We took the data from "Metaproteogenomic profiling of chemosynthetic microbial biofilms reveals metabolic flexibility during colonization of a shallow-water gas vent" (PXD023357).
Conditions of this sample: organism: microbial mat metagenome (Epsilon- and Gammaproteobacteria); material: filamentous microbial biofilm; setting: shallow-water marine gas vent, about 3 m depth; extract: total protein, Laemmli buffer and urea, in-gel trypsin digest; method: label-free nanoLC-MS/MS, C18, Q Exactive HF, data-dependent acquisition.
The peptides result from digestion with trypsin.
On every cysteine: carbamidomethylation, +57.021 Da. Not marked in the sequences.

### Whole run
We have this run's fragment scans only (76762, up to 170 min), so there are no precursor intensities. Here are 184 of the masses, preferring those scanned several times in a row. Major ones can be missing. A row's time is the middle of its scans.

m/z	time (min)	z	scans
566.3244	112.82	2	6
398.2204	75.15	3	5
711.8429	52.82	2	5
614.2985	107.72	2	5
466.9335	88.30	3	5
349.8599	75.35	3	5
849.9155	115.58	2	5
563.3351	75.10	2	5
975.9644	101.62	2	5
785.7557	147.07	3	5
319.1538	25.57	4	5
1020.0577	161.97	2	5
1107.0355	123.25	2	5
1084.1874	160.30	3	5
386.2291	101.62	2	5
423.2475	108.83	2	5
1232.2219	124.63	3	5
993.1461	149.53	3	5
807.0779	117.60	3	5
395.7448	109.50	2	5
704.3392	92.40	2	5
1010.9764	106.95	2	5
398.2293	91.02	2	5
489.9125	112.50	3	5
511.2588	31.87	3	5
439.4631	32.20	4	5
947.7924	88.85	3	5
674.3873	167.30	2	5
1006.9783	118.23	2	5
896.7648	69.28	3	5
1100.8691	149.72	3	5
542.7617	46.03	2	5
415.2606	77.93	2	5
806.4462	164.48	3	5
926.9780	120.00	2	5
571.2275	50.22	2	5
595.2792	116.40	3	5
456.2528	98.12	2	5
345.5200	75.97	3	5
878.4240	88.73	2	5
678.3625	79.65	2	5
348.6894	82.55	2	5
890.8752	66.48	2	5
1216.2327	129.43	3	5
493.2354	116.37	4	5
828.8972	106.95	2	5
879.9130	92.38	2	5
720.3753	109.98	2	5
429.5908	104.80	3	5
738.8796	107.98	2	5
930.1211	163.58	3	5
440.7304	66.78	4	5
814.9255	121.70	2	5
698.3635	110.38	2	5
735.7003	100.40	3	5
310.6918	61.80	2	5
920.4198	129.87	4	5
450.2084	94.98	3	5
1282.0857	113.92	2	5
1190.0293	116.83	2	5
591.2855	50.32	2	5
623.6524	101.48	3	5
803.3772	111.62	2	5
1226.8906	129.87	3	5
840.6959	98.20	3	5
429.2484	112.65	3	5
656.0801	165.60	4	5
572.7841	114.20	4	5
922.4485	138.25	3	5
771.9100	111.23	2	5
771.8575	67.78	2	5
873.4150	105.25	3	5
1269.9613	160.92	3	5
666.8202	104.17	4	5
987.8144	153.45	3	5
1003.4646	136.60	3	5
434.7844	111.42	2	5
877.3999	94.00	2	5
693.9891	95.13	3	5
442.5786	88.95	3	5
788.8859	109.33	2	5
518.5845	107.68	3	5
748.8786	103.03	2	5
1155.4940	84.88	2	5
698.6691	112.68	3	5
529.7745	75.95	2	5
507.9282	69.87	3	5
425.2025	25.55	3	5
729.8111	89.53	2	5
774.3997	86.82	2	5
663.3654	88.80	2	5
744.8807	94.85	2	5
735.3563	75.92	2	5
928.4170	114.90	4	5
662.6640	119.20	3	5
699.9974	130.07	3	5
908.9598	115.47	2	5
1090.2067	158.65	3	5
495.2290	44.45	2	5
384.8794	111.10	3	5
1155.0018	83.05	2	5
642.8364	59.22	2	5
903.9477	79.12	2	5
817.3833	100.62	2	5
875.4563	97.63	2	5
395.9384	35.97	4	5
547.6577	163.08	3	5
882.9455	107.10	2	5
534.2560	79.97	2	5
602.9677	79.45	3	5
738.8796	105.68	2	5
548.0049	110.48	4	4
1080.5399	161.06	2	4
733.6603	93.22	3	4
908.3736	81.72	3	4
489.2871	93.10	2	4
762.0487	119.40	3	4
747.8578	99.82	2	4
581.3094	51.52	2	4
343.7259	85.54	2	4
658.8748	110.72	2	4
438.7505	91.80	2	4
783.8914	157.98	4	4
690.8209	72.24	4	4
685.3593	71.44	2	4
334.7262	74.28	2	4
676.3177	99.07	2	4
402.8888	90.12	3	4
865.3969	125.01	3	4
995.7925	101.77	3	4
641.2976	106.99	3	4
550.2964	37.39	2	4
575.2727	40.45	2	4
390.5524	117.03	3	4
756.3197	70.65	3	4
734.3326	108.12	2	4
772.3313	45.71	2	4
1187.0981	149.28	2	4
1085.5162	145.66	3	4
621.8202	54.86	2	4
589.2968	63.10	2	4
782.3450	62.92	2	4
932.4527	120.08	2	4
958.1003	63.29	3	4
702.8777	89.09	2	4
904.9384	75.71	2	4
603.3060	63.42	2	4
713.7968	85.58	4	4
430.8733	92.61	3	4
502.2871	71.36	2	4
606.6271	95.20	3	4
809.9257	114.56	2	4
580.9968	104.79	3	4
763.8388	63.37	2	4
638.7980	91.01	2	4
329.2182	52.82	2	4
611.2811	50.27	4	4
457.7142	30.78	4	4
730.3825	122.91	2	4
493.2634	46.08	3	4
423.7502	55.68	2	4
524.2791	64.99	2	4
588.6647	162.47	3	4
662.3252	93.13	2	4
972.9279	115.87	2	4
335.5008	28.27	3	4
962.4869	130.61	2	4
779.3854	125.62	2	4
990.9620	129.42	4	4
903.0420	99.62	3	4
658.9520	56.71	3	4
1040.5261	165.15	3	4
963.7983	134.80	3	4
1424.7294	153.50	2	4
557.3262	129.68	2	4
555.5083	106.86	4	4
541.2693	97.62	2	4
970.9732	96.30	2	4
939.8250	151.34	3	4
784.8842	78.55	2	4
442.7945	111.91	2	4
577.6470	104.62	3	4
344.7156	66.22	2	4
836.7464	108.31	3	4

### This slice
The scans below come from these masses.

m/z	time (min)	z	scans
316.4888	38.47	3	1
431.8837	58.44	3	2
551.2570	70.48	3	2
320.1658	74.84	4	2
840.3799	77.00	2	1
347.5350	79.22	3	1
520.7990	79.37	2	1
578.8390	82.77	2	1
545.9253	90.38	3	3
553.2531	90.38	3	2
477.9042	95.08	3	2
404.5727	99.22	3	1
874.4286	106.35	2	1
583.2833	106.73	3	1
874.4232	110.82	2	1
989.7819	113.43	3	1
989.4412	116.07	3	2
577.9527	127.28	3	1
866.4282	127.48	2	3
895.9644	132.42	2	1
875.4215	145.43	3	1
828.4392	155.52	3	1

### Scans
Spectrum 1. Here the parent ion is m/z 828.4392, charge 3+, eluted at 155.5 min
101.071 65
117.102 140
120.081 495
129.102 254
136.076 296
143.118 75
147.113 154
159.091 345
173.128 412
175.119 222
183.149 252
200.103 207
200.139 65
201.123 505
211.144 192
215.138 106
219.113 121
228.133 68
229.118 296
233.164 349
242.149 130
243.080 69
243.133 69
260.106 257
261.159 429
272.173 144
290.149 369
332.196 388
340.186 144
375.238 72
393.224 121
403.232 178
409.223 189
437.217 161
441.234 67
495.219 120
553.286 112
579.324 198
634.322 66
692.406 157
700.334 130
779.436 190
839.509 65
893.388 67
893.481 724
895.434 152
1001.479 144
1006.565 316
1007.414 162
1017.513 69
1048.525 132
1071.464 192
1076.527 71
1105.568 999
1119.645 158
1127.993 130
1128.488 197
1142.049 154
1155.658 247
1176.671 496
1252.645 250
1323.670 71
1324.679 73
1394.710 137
Candidate: VCPIETPEGPNIGLINSLAVYAR
Match confidence: 99%
Labelled peaks:
- immonium Y, 136.076
- y1, 175.119
- b2, 260.106
- internal PIE, 340.186
- y3, 409.223
- internal PIET, 441.234
- internal PEGPN, 495.219
- y5, 579.324
- y6, 692.406
- b6, 700.334
- y7, 779.436
- y8, 893.481
- y9, 1006.565
- y10, 1119.645
- y11, 1176.671

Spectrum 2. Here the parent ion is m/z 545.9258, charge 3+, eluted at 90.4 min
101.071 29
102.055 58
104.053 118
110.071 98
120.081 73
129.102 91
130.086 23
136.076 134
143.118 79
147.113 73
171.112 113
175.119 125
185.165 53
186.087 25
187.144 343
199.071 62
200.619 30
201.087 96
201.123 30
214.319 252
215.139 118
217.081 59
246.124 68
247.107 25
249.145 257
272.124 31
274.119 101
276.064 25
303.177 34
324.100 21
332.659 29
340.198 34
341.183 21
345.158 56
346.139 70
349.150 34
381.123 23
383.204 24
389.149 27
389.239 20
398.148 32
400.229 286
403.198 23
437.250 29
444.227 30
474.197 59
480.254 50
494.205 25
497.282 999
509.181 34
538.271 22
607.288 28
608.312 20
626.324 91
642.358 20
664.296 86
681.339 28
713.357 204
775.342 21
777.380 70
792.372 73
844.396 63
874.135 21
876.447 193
Candidate: VALCYGQMSEPPGAR
Match confidence: 99%
Labelled peaks:
- immonium Q, 101.071
- immonium E, 102.055
- immonium M, 104.053
- immonium Y, 136.076
- a2, 143.118
- b2, 171.112
- y1, 175.119
- internal GQ, 186.087
- internal SE-H2O, 199.071
- y4 2+, 200.619
- internal SE, 217.081
- y5 2+, 249.145
- internal LC, 274.119
- y3, 303.177
- internal CY, 324.100
- internal ALC, 345.158
- internal YGQ, 349.150
- internal CYG, 381.123
- y4-NH3, 383.204
- y4, 400.229
- b4, 444.227
- y5-NH3, 480.254
- internal LCYG, 494.205
- y5, 497.282
- internal CYGQ, 509.181
- b5, 607.288
- y6-H2O, 608.312
- y6, 626.324
- y7, 713.357
- b7-NH3, 775.342
- b7, 792.372
- y8, 844.396

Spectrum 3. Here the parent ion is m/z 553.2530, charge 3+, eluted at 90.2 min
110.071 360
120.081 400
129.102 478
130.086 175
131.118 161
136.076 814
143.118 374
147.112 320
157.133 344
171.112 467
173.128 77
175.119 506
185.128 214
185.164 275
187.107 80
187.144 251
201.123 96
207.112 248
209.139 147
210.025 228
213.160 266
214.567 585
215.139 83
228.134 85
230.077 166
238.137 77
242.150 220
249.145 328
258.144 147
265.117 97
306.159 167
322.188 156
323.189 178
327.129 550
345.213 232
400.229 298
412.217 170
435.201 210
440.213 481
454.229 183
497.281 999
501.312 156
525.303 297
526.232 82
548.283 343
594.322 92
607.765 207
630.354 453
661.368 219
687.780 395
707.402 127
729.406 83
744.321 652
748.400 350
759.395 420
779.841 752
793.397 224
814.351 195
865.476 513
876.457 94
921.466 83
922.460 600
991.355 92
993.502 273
Against scan 2, the neutral mass is about 21.98 Da heavier. Recurring here: scan 2's b2, y1, y4, y5 and y5 2+.
Candidate: VALCYGQMSEPPGAR with a sodium ion in place of a proton (+21.982 Da); the site is not settled
Match confidence: 90%
Labelled peaks:
- immonium Y, 136.076
- a2, 143.118
- b2, 171.112
- y1, 175.119
- y5 2+, 249.145
- y4, 400.229
- y5, 497.281
- y10 2+, 526.232
- y11 2+, 607.765
- y12 2+, 687.780
- y13 2+, 744.321
- y14 2+, 779.841

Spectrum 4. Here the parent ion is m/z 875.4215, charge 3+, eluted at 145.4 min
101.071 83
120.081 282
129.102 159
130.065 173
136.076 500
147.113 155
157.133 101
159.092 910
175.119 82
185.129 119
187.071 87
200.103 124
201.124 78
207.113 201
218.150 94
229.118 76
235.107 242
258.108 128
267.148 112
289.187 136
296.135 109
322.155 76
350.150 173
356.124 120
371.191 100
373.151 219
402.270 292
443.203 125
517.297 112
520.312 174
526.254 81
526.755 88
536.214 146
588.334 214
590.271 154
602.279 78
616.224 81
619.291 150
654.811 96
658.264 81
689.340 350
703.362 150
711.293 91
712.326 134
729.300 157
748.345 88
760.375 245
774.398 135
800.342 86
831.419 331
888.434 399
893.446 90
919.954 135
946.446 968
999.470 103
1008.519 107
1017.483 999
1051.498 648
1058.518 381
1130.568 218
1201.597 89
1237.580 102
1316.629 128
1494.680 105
Candidate: ASHFFVAQYWADALAKGDNAELAE
Match confidence: 99%
Labelled peaks:
- immonium Q, 101.071
- immonium F, 120.081
- immonium Y, 136.076
- internal AL-CO, 157.133
- immonium W, 159.092
- internal AL, 185.129
- internal AD, 187.071
- internal AQ, 200.103
- internal ADA, 258.108
- b3, 296.135
- internal YW-CO, 322.155
- internal YW, 350.150
- internal ADAL, 371.191
- internal WAD, 373.151
- b4, 443.203
- b9 2+, 526.254
- b9 2+ M+1, 526.755
- internal YWAD, 536.214
- b5, 590.271
- b10 2+, 619.291
- b11 2+, 654.811
- b6, 689.340
- b12 2+, 712.326
- b7, 760.375
- y8-H2O, 800.342
- b8, 888.434
- y9, 946.446
- y10-H2O, 999.470
- y10, 1017.483
- b9, 1051.498
- y11, 1130.568
- y12, 1201.597
- b10, 1237.580
- y13, 1316.629
- b13, 1494.680

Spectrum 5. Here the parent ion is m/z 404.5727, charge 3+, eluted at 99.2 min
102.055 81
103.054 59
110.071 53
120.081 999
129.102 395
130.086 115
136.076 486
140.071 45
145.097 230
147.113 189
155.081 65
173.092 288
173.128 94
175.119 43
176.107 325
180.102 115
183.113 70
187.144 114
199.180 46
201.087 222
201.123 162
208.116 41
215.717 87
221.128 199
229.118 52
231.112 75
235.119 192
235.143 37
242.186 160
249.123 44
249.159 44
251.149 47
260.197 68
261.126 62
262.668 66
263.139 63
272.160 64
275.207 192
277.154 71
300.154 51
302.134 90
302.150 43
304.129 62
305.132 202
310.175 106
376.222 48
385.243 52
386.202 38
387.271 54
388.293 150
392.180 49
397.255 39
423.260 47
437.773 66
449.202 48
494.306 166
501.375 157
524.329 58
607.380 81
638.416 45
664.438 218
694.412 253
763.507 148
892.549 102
Candidate: FTAEVYILKK
Match confidence: 99%
Labelled peaks:
- immonium E, 102.055
- immonium F, 120.081
- y1-H2O, 129.102
- y1-NH3, 130.086
- immonium Y, 136.076
- y1, 147.113
- a2, 221.128
- b2-H2O, 231.112
- b2, 249.123
- y2, 275.207
- internal AEV, 300.154
- internal TAE, 302.134
- b3-H2O, 302.150
- internal VYI, 376.222
- y3, 388.293
- internal EVY, 392.180
- y7-H2O 2+, 437.773
- b4, 449.202
- y4, 501.375
- y5, 664.438
- y6, 763.507
- y7, 892.549

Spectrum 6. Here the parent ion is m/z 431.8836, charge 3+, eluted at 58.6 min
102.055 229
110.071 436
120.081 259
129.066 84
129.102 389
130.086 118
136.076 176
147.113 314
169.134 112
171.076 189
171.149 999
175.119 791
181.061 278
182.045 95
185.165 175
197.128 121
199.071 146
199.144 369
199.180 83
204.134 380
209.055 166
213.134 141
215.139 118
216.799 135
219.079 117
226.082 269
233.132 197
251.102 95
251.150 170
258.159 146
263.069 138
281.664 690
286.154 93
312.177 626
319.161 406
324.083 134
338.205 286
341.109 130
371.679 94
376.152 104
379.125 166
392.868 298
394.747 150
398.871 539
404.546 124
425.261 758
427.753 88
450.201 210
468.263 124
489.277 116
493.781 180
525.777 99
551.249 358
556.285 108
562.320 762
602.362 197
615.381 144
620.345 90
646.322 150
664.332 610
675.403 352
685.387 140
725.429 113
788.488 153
Candidate: ENDM[Oxidation]LLHLHR
Match confidence: 99%
Labelled peaks:
- a1, 102.055
- immonium H, 110.071
- y1, 175.119
- y3 2+, 213.134
- b2-H2O, 226.082
- y4 2+, 281.664
- y2, 312.177
- y5 2+, 338.205
- b3-H2O, 341.109
- internal DM[Oxidation]L, 376.152
- y6 2+, 394.747
- y3, 425.261
- y7 2+, 468.263
- y8-CH4SO 2+, 493.781
- y8 2+, 525.777
- y4, 562.320
- y5, 675.403
- y6, 788.488

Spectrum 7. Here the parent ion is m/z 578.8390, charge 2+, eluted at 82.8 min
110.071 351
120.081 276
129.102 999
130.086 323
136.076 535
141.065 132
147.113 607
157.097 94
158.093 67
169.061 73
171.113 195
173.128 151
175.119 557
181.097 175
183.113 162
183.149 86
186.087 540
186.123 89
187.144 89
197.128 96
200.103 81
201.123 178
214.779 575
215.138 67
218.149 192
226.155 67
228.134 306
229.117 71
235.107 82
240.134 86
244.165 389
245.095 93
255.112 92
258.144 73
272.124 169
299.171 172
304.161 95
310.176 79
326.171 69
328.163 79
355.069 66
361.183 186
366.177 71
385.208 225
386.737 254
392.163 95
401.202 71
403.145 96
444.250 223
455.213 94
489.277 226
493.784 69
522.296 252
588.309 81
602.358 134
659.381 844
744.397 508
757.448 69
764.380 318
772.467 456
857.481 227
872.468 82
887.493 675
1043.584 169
Candidate: LGVDLGLKGER
Match confidence: 99%
Labelled peaks:
- y1-NH3, 158.093
- b2, 171.113
- y1, 175.119
- internal GVD, 272.124
- y2, 304.161
- y3, 361.183
- b4, 385.208
- y7 2+, 386.737
- y8 2+, 444.250
- y4, 489.277
- y9 2+, 493.784
- y10 2+, 522.296
- y5, 602.358
- y6, 659.381
- y7, 772.467
- y8, 887.493
- y10, 1043.584

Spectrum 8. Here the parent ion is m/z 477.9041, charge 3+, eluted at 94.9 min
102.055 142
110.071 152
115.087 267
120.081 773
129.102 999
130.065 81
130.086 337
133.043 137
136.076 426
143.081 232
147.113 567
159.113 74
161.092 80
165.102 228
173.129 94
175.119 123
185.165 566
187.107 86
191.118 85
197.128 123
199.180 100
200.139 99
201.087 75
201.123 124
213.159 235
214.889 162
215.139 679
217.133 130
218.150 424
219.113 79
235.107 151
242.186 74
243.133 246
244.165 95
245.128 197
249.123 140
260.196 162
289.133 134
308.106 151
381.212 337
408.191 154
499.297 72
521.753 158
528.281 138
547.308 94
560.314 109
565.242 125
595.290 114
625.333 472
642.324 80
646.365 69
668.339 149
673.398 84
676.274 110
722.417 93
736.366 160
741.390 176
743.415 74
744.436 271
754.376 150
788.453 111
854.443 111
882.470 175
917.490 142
Candidate: none found

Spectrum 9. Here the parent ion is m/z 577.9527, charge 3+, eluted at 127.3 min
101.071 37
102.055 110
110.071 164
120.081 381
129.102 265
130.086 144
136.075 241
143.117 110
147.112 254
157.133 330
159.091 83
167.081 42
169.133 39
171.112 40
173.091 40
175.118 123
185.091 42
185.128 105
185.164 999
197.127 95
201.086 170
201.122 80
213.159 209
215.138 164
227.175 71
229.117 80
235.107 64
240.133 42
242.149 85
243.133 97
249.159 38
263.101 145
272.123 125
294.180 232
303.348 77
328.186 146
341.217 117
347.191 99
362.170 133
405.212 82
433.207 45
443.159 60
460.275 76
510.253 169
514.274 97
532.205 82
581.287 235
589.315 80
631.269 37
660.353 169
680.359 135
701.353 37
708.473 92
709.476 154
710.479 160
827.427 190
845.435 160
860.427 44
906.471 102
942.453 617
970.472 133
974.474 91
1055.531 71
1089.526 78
Candidate: EMAEAIIEGQAELAEK
Match confidence: 99%
Labelled peaks:
- immonium Q, 101.071
- a1, 102.055
- y1-H2O, 129.102
- y1-NH3, 130.086
- y1, 147.112
- y3, 347.191
- b4-H2O, 443.159
- y4, 460.275
- b5, 532.205
- y5, 589.315
- y6, 660.353
- y8-H2O, 827.427
- y8, 845.435
- y9, 974.474

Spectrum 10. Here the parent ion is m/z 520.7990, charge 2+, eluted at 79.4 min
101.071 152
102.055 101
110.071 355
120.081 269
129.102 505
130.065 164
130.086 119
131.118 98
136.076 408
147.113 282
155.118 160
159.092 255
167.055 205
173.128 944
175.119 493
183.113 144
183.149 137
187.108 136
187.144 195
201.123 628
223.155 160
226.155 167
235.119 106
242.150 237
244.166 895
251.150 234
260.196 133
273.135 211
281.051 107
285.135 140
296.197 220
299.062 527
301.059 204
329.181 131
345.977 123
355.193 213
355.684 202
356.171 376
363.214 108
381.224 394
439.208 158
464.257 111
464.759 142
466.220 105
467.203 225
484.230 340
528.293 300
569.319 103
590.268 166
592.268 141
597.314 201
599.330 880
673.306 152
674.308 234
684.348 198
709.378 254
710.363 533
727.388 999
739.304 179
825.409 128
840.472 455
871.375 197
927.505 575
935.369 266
Candidate: LSIQAFHPK
Match confidence: 99%
Labelled peaks:
- immonium Q, 101.071
- immonium H, 110.071
- immonium F, 120.081
- y1-H2O, 129.102
- y1-NH3, 130.086
- y1, 147.113
- a2, 173.128
- b2-H2O, 183.113
- b2, 201.123
- y2-H2O, 226.155
- internal HP, 235.119
- internal IQ, 242.150
- y2, 244.166
- internal FH, 285.135
- b3-H2O, 296.197
- internal SIQ, 329.181
- y6-NH3 2+, 355.684
- internal AFH, 356.171
- y3-H2O, 363.214
- y3, 381.224
- y8 2+, 464.257
- internal QAFH, 484.230
- y4, 528.293
- y5, 599.330
- y6-NH3, 710.363
- y6, 727.388
- y7, 840.472
- y8, 927.505

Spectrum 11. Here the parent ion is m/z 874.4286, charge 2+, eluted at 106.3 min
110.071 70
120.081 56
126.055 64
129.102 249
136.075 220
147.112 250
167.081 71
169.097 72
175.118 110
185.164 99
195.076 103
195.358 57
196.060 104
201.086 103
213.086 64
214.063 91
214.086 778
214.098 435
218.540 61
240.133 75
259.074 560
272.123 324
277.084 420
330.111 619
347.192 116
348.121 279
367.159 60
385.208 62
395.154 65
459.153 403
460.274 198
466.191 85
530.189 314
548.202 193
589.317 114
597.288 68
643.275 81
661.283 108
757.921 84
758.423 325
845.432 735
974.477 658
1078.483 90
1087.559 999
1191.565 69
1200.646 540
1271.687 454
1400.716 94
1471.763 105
Compared with scan 9, this peptide measures about 16.01 Da heavier. Shared peaks include that scan's y1, y3, y4, y5, y8 and y9. Shifted by that mass: scan 9's b5 to 548.202.
Candidate: EM[Oxidation]AEAIIEGQAELAEK
Match confidence: 99%
Labelled peaks:
- y1-H2O, 129.102
- y1, 147.112
- internal AE, 201.086
- b2-CH4SO, 213.086
- b2-H2O, 259.074
- internal AEA, 272.123
- b2, 277.084
- b3-H2O, 330.111
- y3, 347.192
- b3, 348.121
- internal AEAI, 385.208
- b4-H2O, 459.153
- y4, 460.274
- b5-H2O, 530.189
- b5, 548.202
- y5, 589.317
- b6-CH4SO, 597.288
- b6-H2O, 643.275
- b6, 661.283
- y8, 845.432
- y9, 974.477
- y10, 1087.559
- y11, 1200.646
- y12, 1271.687
- y13, 1400.716
- y14, 1471.763

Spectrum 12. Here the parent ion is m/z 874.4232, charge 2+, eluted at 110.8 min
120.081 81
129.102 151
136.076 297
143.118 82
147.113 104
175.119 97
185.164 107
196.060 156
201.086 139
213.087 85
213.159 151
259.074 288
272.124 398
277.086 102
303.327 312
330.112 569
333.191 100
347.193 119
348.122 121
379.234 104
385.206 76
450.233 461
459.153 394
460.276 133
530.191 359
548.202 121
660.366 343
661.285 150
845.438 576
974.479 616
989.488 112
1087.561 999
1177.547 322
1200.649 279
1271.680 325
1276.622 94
The same precursor as scan 11, but 4 min later. Recurring here: that scan's y1, y3, y4, y8, y9, y10, y11 and y12.
Candidate: EM[Oxidation]AEAIIEGQAELAEK
Match confidence: 99%
Labelled peaks:
- y1-H2O, 129.102
- y1, 147.113
- internal AE, 201.086
- b2-CH4SO, 213.087
- b2-H2O, 259.074
- internal AEA, 272.124
- b2, 277.086
- b3-H2O, 330.112
- y3, 347.193
- b3, 348.122
- internal AEAI, 385.206
- b4-H2O, 459.153
- y4, 460.276
- b5-H2O, 530.191
- b5, 548.202
- b6, 661.285
- y8, 845.438
- y9, 974.479
- y10, 1087.561
- y11, 1200.649
- y12, 1271.680

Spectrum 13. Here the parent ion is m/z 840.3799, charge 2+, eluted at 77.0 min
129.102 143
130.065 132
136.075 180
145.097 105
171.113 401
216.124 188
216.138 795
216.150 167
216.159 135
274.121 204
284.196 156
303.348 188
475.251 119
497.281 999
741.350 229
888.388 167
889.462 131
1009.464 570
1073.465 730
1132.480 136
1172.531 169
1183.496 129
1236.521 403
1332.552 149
Against scan 2, this peptide measures about 43.99 Da heavier. Recurring here: scan 2's b2 and y5. Moved by the same mass: scan 2's y8 to 888.388.
Candidate: VALCYGQM[Oxidation]S[Formyl]EPPGAR
Match confidence: 90%
Labelled peaks:
- immonium Y, 136.075
- b2, 171.113
- internal LC, 274.121
- b3, 284.196
- y5, 497.281
- y7, 741.350
- y8, 888.388
- y10-CH4SO, 1009.464
- y10, 1073.465
- y11-CH4SO, 1172.531
- y11, 1236.521
- y12-CH4SO, 1332.552

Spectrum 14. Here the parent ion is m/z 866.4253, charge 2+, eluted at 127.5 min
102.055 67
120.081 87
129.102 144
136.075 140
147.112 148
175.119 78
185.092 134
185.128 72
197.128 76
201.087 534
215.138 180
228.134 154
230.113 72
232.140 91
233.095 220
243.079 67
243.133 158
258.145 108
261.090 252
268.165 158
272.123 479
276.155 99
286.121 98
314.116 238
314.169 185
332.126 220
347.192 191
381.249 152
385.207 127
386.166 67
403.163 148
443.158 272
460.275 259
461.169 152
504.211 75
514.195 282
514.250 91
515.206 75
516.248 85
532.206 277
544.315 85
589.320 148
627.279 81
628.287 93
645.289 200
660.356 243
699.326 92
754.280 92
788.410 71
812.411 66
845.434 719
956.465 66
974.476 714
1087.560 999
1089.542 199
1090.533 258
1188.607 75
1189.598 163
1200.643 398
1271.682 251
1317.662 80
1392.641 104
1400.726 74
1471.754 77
The same neutral mass as scan 9, in a different charge state and at about the same time. The peaks in common include scan 9's b5, y1, y3, y4, y5, y6, y8 and y9.
Candidate: EMAEAIIEGQAELAEK
Match confidence: 99%
Labelled peaks:
- a1, 102.055
- y1-H2O, 129.102
- y1, 147.112
- internal AI, 185.128
- internal AE, 201.087
- internal IE-CO, 215.138
- a2, 233.095
- b2-H2O, 243.079
- internal IE, 243.133
- y2-H2O, 258.145
- b2, 261.090
- internal AEA, 272.123
- y2, 276.155
- b3-H2O, 314.116
- internal EAI, 314.169
- b3, 332.126
- y3, 347.192
- internal AEAI, 385.207
- internal EGQA, 386.166
- internal MAEA, 403.163
- b4-H2O, 443.158
- y4, 460.275
- b4, 461.169
- a5, 504.211
- b5-H2O, 514.195
- b5, 532.206
- y5, 589.320
- b6-H2O, 627.279
- b6, 645.289
- y6, 660.356
- y7, 788.410
- y8, 845.434
- y9-H2O, 956.465
- y9, 974.476
- y10, 1087.560
- y11, 1200.643
- y12, 1271.682
- y13, 1400.726
- y14, 1471.754

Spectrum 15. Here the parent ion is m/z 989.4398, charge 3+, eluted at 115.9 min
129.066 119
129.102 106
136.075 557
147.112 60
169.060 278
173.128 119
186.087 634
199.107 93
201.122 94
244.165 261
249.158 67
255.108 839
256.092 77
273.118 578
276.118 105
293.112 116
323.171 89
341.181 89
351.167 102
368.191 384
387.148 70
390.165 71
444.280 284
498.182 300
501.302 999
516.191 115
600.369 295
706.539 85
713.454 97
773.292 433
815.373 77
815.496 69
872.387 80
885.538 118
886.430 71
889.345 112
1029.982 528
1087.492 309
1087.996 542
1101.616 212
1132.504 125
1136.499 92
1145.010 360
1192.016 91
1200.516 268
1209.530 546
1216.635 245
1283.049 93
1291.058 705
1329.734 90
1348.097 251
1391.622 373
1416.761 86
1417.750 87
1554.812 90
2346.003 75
Candidate: GQSLYEDN[Deamidated]GCAGCHSIDTDATLVGPSLK
Match confidence: 98%
Labelled peaks:
- internal AG, 129.066
- y1-H2O, 129.102
- immonium Y, 136.075
- y1, 147.112
- b2-NH3, 169.060
- internal SL-CO, 173.128
- b2, 186.087
- internal SL, 201.122
- b3-H2O, 255.108
- b3-NH3, 256.092
- b3, 273.118
- internal YE, 293.112
- internal VGPS, 341.181
- b4-H2O, 368.191
- y4, 444.280
- y5, 501.302
- y6, 600.369
- y7, 713.454
- y9, 885.538
- y20 2+, 1029.982
- y21 2+, 1087.492
- y21 2+ M+1, 1087.996
- y11, 1101.616
- y22-NH3 2+, 1136.499
- y22 2+, 1145.010
- y23-H2O 2+, 1200.516
- y23 2+, 1209.530
- y12, 1216.635
- y24 2+, 1291.058
- y13, 1329.734
- y14, 1416.761

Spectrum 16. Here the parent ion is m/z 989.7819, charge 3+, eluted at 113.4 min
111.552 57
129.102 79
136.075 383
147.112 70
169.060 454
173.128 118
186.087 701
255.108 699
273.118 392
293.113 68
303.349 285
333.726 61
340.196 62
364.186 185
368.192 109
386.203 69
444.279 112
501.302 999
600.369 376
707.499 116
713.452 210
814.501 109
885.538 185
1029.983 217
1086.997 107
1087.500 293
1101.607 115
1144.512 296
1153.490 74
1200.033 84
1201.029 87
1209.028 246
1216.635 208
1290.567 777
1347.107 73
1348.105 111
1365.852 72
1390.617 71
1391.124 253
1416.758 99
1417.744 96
Candidate: GQSLYEDNGCAGCHSIDTDATLVGPSLK picked at isotope +2
Match confidence: 99%
Labelled peaks:
- y1-H2O, 129.102
- immonium Y, 136.075
- y1, 147.112
- b2-NH3, 169.060
- b2, 186.087
- b3-H2O, 255.108
- b3, 273.118
- internal YE, 293.113
- internal SLY, 364.186
- b4-H2O, 368.192
- b4, 386.203
- y4, 444.279
- y5, 501.302
- y6, 600.369
- y7, 713.452
- y8, 814.501
- y9, 885.538
- y20 2+, 1029.983
- y21 2+, 1086.997
- y21 2+ M+1, 1087.500
- y11, 1101.607
- y22 2+, 1144.512
- y23-H2O 2+, 1200.033
- y23 2+, 1209.028
- y12, 1216.635
- y24 2+, 1290.567
- y25 2+, 1347.107
- y26 2+, 1390.617
- y26 2+ M+1, 1391.124
- y14, 1416.758

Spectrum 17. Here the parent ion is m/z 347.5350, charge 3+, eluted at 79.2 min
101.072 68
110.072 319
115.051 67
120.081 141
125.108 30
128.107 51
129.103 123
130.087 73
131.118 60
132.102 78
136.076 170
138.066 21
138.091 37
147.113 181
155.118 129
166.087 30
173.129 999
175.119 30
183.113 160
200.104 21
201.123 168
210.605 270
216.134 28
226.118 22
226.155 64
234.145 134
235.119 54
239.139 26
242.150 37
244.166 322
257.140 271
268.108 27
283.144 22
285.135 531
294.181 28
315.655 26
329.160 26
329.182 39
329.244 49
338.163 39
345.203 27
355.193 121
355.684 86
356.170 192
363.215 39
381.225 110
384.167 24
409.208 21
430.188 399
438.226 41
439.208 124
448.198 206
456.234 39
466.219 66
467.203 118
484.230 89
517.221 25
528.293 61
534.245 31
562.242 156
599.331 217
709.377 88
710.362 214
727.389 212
The same neutral mass as scan 10, at another charge and at about the same time. The peaks in common include that scan's b2, y1, y2, y3, y4, y5 and y6.
Candidate: LSIQAFHPK
Match confidence: 99%
Labelled peaks:
- immonium Q, 101.072
- immonium H, 110.072
- immonium F, 120.081
- y1-H2O, 129.103
- y1-NH3, 130.087
- y1, 147.113
- a2, 173.129
- b2-H2O, 183.113
- internal QA, 200.104
- b2, 201.123
- y2-H2O, 226.155
- internal HP, 235.119
- internal IQ, 242.150
- y2, 244.166
- internal FH-CO, 257.140
- internal FH, 285.135
- internal SIQ, 329.182
- y6-NH3 2+, 355.684
- internal AFH, 356.170
- y3-H2O, 363.215
- y3, 381.225
- internal QAFH, 484.230
- y4, 528.293
- y5, 599.331
- y6-NH3, 710.362
- y6, 727.389

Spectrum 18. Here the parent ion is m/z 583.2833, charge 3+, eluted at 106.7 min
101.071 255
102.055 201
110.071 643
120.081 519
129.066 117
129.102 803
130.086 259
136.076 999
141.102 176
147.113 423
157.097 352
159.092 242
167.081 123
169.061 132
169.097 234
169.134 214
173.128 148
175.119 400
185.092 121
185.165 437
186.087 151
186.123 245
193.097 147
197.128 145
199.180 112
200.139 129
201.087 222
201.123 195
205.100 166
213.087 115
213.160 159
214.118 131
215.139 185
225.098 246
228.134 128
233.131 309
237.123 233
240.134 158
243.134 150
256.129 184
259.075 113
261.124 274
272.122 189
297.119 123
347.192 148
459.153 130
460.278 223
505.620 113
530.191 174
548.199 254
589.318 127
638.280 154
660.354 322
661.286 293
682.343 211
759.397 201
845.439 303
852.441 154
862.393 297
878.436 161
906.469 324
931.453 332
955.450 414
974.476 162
The same neutral mass as scan 12, in a different charge state, but 4 min earlier. Shared peaks include that scan's b5, b6, y1, y3, y4, y8 and y9.
Candidate: EM[Oxidation]AEAIIEGQAELAEK
Match confidence: 99%
Labelled peaks:
- immonium Q, 101.071
- a1, 102.055
- y1-H2O, 129.102
- y1-NH3, 130.086
- y1, 147.113
- b2-CH4SO, 213.087
- b2-H2O, 259.075
- internal AEA, 272.122
- y3, 347.192
- b4-H2O, 459.153
- y4, 460.278
- b5-H2O, 530.191
- b5, 548.199
- y5, 589.318
- y6, 660.354
- b6, 661.286
- y8, 845.439
- y9, 974.476

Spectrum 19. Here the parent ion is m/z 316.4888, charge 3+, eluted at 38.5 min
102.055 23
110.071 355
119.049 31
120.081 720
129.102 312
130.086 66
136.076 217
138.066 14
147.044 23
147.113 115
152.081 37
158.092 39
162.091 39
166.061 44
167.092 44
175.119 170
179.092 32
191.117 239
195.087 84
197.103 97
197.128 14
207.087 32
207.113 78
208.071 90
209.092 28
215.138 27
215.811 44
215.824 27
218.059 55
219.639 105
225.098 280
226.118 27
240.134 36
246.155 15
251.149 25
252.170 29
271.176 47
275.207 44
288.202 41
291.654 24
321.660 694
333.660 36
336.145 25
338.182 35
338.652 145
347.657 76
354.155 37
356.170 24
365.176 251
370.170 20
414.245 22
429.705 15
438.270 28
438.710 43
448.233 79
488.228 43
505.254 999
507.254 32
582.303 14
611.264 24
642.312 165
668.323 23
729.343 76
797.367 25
Candidate: AFSHGCIR
Match confidence: 99%
Labelled peaks:
- immonium H, 110.071
- immonium F, 120.081
- y1-NH3, 158.092
- internal HG-CO, 167.092
- y1, 175.119
- a2, 191.117
- internal HG, 195.087
- internal SH-CO, 197.103
- internal SH-H2O, 207.087
- internal GC, 218.059
- internal SH, 225.098
- y2-NH3, 271.176
- y2, 288.202
- y5 2+, 321.660
- y6-H2O 2+, 356.170
- y6 2+, 365.176
- y7-H2O 2+, 429.705
- y7 2+, 438.710
- y3, 448.233
- y4-NH3, 488.228
- y4, 505.254
- y5, 642.312
- y6, 729.343

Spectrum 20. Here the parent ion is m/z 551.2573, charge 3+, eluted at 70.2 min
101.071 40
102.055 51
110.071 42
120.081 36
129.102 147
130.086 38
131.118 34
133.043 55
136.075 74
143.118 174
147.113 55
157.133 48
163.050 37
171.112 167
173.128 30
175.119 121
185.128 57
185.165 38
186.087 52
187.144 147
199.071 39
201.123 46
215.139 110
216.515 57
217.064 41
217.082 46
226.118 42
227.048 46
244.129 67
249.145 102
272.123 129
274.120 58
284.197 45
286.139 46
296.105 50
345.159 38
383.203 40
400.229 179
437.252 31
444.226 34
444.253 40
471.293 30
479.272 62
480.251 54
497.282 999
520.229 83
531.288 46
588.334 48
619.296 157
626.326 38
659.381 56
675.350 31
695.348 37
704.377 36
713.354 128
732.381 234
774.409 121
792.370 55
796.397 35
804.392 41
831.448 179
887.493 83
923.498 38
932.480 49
Relative to scan 2, the neutral mass is about 15.99 Da heavier. Shared peaks include that scan's b4, b7, y1, y4, y5, y5 2+, y6 and y7.
Candidate: VALCYGQM[Oxidation]SEPPGAR
Match confidence: 99%
Labelled peaks:
- immonium Q, 101.071
- immonium E, 102.055
- immonium C(cam), 133.043
- immonium Y, 136.075
- a2, 143.118
- internal AL-CO, 157.133
- b2, 171.112
- y1, 175.119
- internal AL, 185.128
- internal GQ, 186.087
- internal SE-H2O, 199.071
- internal SE, 217.082
- internal PGA, 226.118
- y5 2+, 249.145
- internal LC, 274.120
- b3, 284.197
- internal ALC, 345.159
- y4-NH3, 383.203
- y4, 400.229
- b4, 444.226
- y5-NH3, 480.251
- y5, 497.282
- y6, 626.326
- y7-H2O, 695.348
- y7, 713.354
- b7, 792.370
- y8-CH4SO, 796.397

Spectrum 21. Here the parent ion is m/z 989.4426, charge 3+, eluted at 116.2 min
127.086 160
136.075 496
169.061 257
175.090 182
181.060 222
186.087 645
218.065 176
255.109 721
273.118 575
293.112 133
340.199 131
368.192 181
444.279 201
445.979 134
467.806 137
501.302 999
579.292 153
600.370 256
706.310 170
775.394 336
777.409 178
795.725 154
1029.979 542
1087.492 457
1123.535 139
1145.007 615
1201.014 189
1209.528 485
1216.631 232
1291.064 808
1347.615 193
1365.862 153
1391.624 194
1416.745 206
Same precursor as scan 15 and at about the same time. The peaks in common include scan 15's y6, y12, y14, y20 2+, y21 2+, y22 2+, y23 2+ and y24 2+.
Candidate: GQSLYEDN[Deamidated]GCAGCHSIDTDATLVGPSLK
Match confidence: 90%
Labelled peaks:
- immonium Y, 136.075
- b2-NH3, 169.061
- b2, 186.087
- b3-H2O, 255.109
- b3, 273.118
- internal YE, 293.112
- b4-H2O, 368.192
- y4, 444.279
- y5, 501.302
- y6, 600.370
- y15 2+, 777.409
- y20 2+, 1029.979
- y21 2+, 1087.492
- y22 2+, 1145.007
- y23-NH3 2+, 1201.014
- y23 2+, 1209.528
- y12, 1216.631
- y24 2+, 1291.064
- y14, 1416.745

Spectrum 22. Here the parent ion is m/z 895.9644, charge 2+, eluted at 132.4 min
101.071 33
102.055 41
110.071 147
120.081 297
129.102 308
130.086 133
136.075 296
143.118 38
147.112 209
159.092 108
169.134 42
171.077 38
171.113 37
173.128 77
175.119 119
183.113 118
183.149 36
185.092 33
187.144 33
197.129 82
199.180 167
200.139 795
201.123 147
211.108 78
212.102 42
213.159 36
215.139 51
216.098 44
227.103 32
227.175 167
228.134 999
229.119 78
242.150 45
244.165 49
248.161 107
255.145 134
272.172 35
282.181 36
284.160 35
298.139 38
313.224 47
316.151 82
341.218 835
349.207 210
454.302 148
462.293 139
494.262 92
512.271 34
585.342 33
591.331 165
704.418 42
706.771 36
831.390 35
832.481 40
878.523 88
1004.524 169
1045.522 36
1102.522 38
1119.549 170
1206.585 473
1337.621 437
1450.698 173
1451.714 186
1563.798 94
Candidate: NILLMSDGDQIELTTK
Match confidence: 99%
Labelled peaks:
- immonium Q, 101.071
- immonium E, 102.055
- y1-H2O, 129.102
- y1-NH3, 130.086
- y1, 147.112
- internal LT-CO, 187.144
- internal LT-H2O, 197.129
- internal IL-CO, 199.180
- a2, 200.139
- b2-NH3, 211.108
- internal LT, 215.139
- internal IL, 227.175
- b2, 228.134
- internal QI, 242.150
- y2, 248.161
- a3, 313.224
- b3, 341.218
- y3, 349.207
- b4, 454.302
- y4, 462.293
- b5, 585.342
- y5, 591.331
- y6, 704.418
- y7, 832.481
- y9, 1004.524
- y10-NH3, 1102.522
- y10, 1119.549
- y11, 1206.585
- y12, 1337.621
- y13, 1450.698
- y14, 1563.798

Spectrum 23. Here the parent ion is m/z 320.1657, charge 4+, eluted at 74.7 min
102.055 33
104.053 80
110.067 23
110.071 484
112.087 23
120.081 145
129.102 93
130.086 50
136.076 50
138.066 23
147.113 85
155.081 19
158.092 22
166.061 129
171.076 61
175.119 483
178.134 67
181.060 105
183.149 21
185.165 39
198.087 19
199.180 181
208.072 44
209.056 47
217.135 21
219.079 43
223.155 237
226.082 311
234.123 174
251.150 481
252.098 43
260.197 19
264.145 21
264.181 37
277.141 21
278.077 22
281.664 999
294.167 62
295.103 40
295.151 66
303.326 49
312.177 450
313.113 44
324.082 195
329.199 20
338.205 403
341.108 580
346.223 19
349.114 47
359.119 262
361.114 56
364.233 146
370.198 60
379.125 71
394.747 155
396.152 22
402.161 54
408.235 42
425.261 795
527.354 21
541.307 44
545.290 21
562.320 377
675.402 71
Compared with scan 6, the neutral mass is about 16.00 Da lighter. The peaks in common include that scan's y1, y2, y3, y4, y4 2+, y5, y5 2+ and y6 2+.
Candidate: ENDMLLHLHR
Match confidence: 99%
Labelled peaks:
- a1, 102.055
- immonium M, 104.053
- immonium H, 110.071
- immonium R-NH3, 112.087
- y1-NH3, 158.092
- y1, 175.119
- internal LH-CO, 223.155
- b2-H2O, 226.082
- internal LH, 251.150
- y4 2+, 281.664
- y2-H2O, 294.167
- y2-NH3, 295.151
- y2, 312.177
- y5 2+, 338.205
- b3-H2O, 341.108
- b3, 359.119
- internal NDM, 361.114
- internal LLH, 364.233
- y6 2+, 394.747
- y3-NH3, 408.235
- y3, 425.261
- y4-NH3, 545.290
- y4, 562.320
- y5, 675.402

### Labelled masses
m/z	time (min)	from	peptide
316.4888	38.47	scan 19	AFSHGCIR
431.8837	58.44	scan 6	ENDM[Oxidation]LLHLHR
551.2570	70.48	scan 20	VALCYGQM[Oxidation]SEPPGAR
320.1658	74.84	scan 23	ENDMLLHLHR
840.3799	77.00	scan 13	VALCYGQM[Oxidation]S[Formyl]EPPGAR
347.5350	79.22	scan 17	LSIQAFHPK
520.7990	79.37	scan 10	LSIQAFHPK
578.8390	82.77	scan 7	LGVDLGLKGER
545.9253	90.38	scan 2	VALCYGQMSEPPGAR
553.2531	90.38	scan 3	VALCYGQMSEPPGAR with a sodium ion in place of a proton (+21.982 Da); the site is not settled
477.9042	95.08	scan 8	no label
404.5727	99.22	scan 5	FTAEVYILKK
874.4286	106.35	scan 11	EM[Oxidation]AEAIIEGQAELAEK
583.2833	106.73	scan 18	EM[Oxidation]AEAIIEGQAELAEK
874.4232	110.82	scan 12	EM[Oxidation]AEAIIEGQAELAEK
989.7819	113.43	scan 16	GQSLYEDNGCAGCHSIDTDATLVGPSLK picked at isotope +2
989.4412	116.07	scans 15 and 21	GQSLYEDN[Deamidated]GCAGCHSIDTDATLVGPSLK
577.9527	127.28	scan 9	EMAEAIIEGQAELAEK
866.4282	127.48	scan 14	EMAEAIIEGQAELAEK
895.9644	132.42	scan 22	NILLMSDGDQIELTTK
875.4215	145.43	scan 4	ASHFFVAQYWADALAKGDNAELAE
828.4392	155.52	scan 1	VCPIETPEGPNIGLINSLAVYAR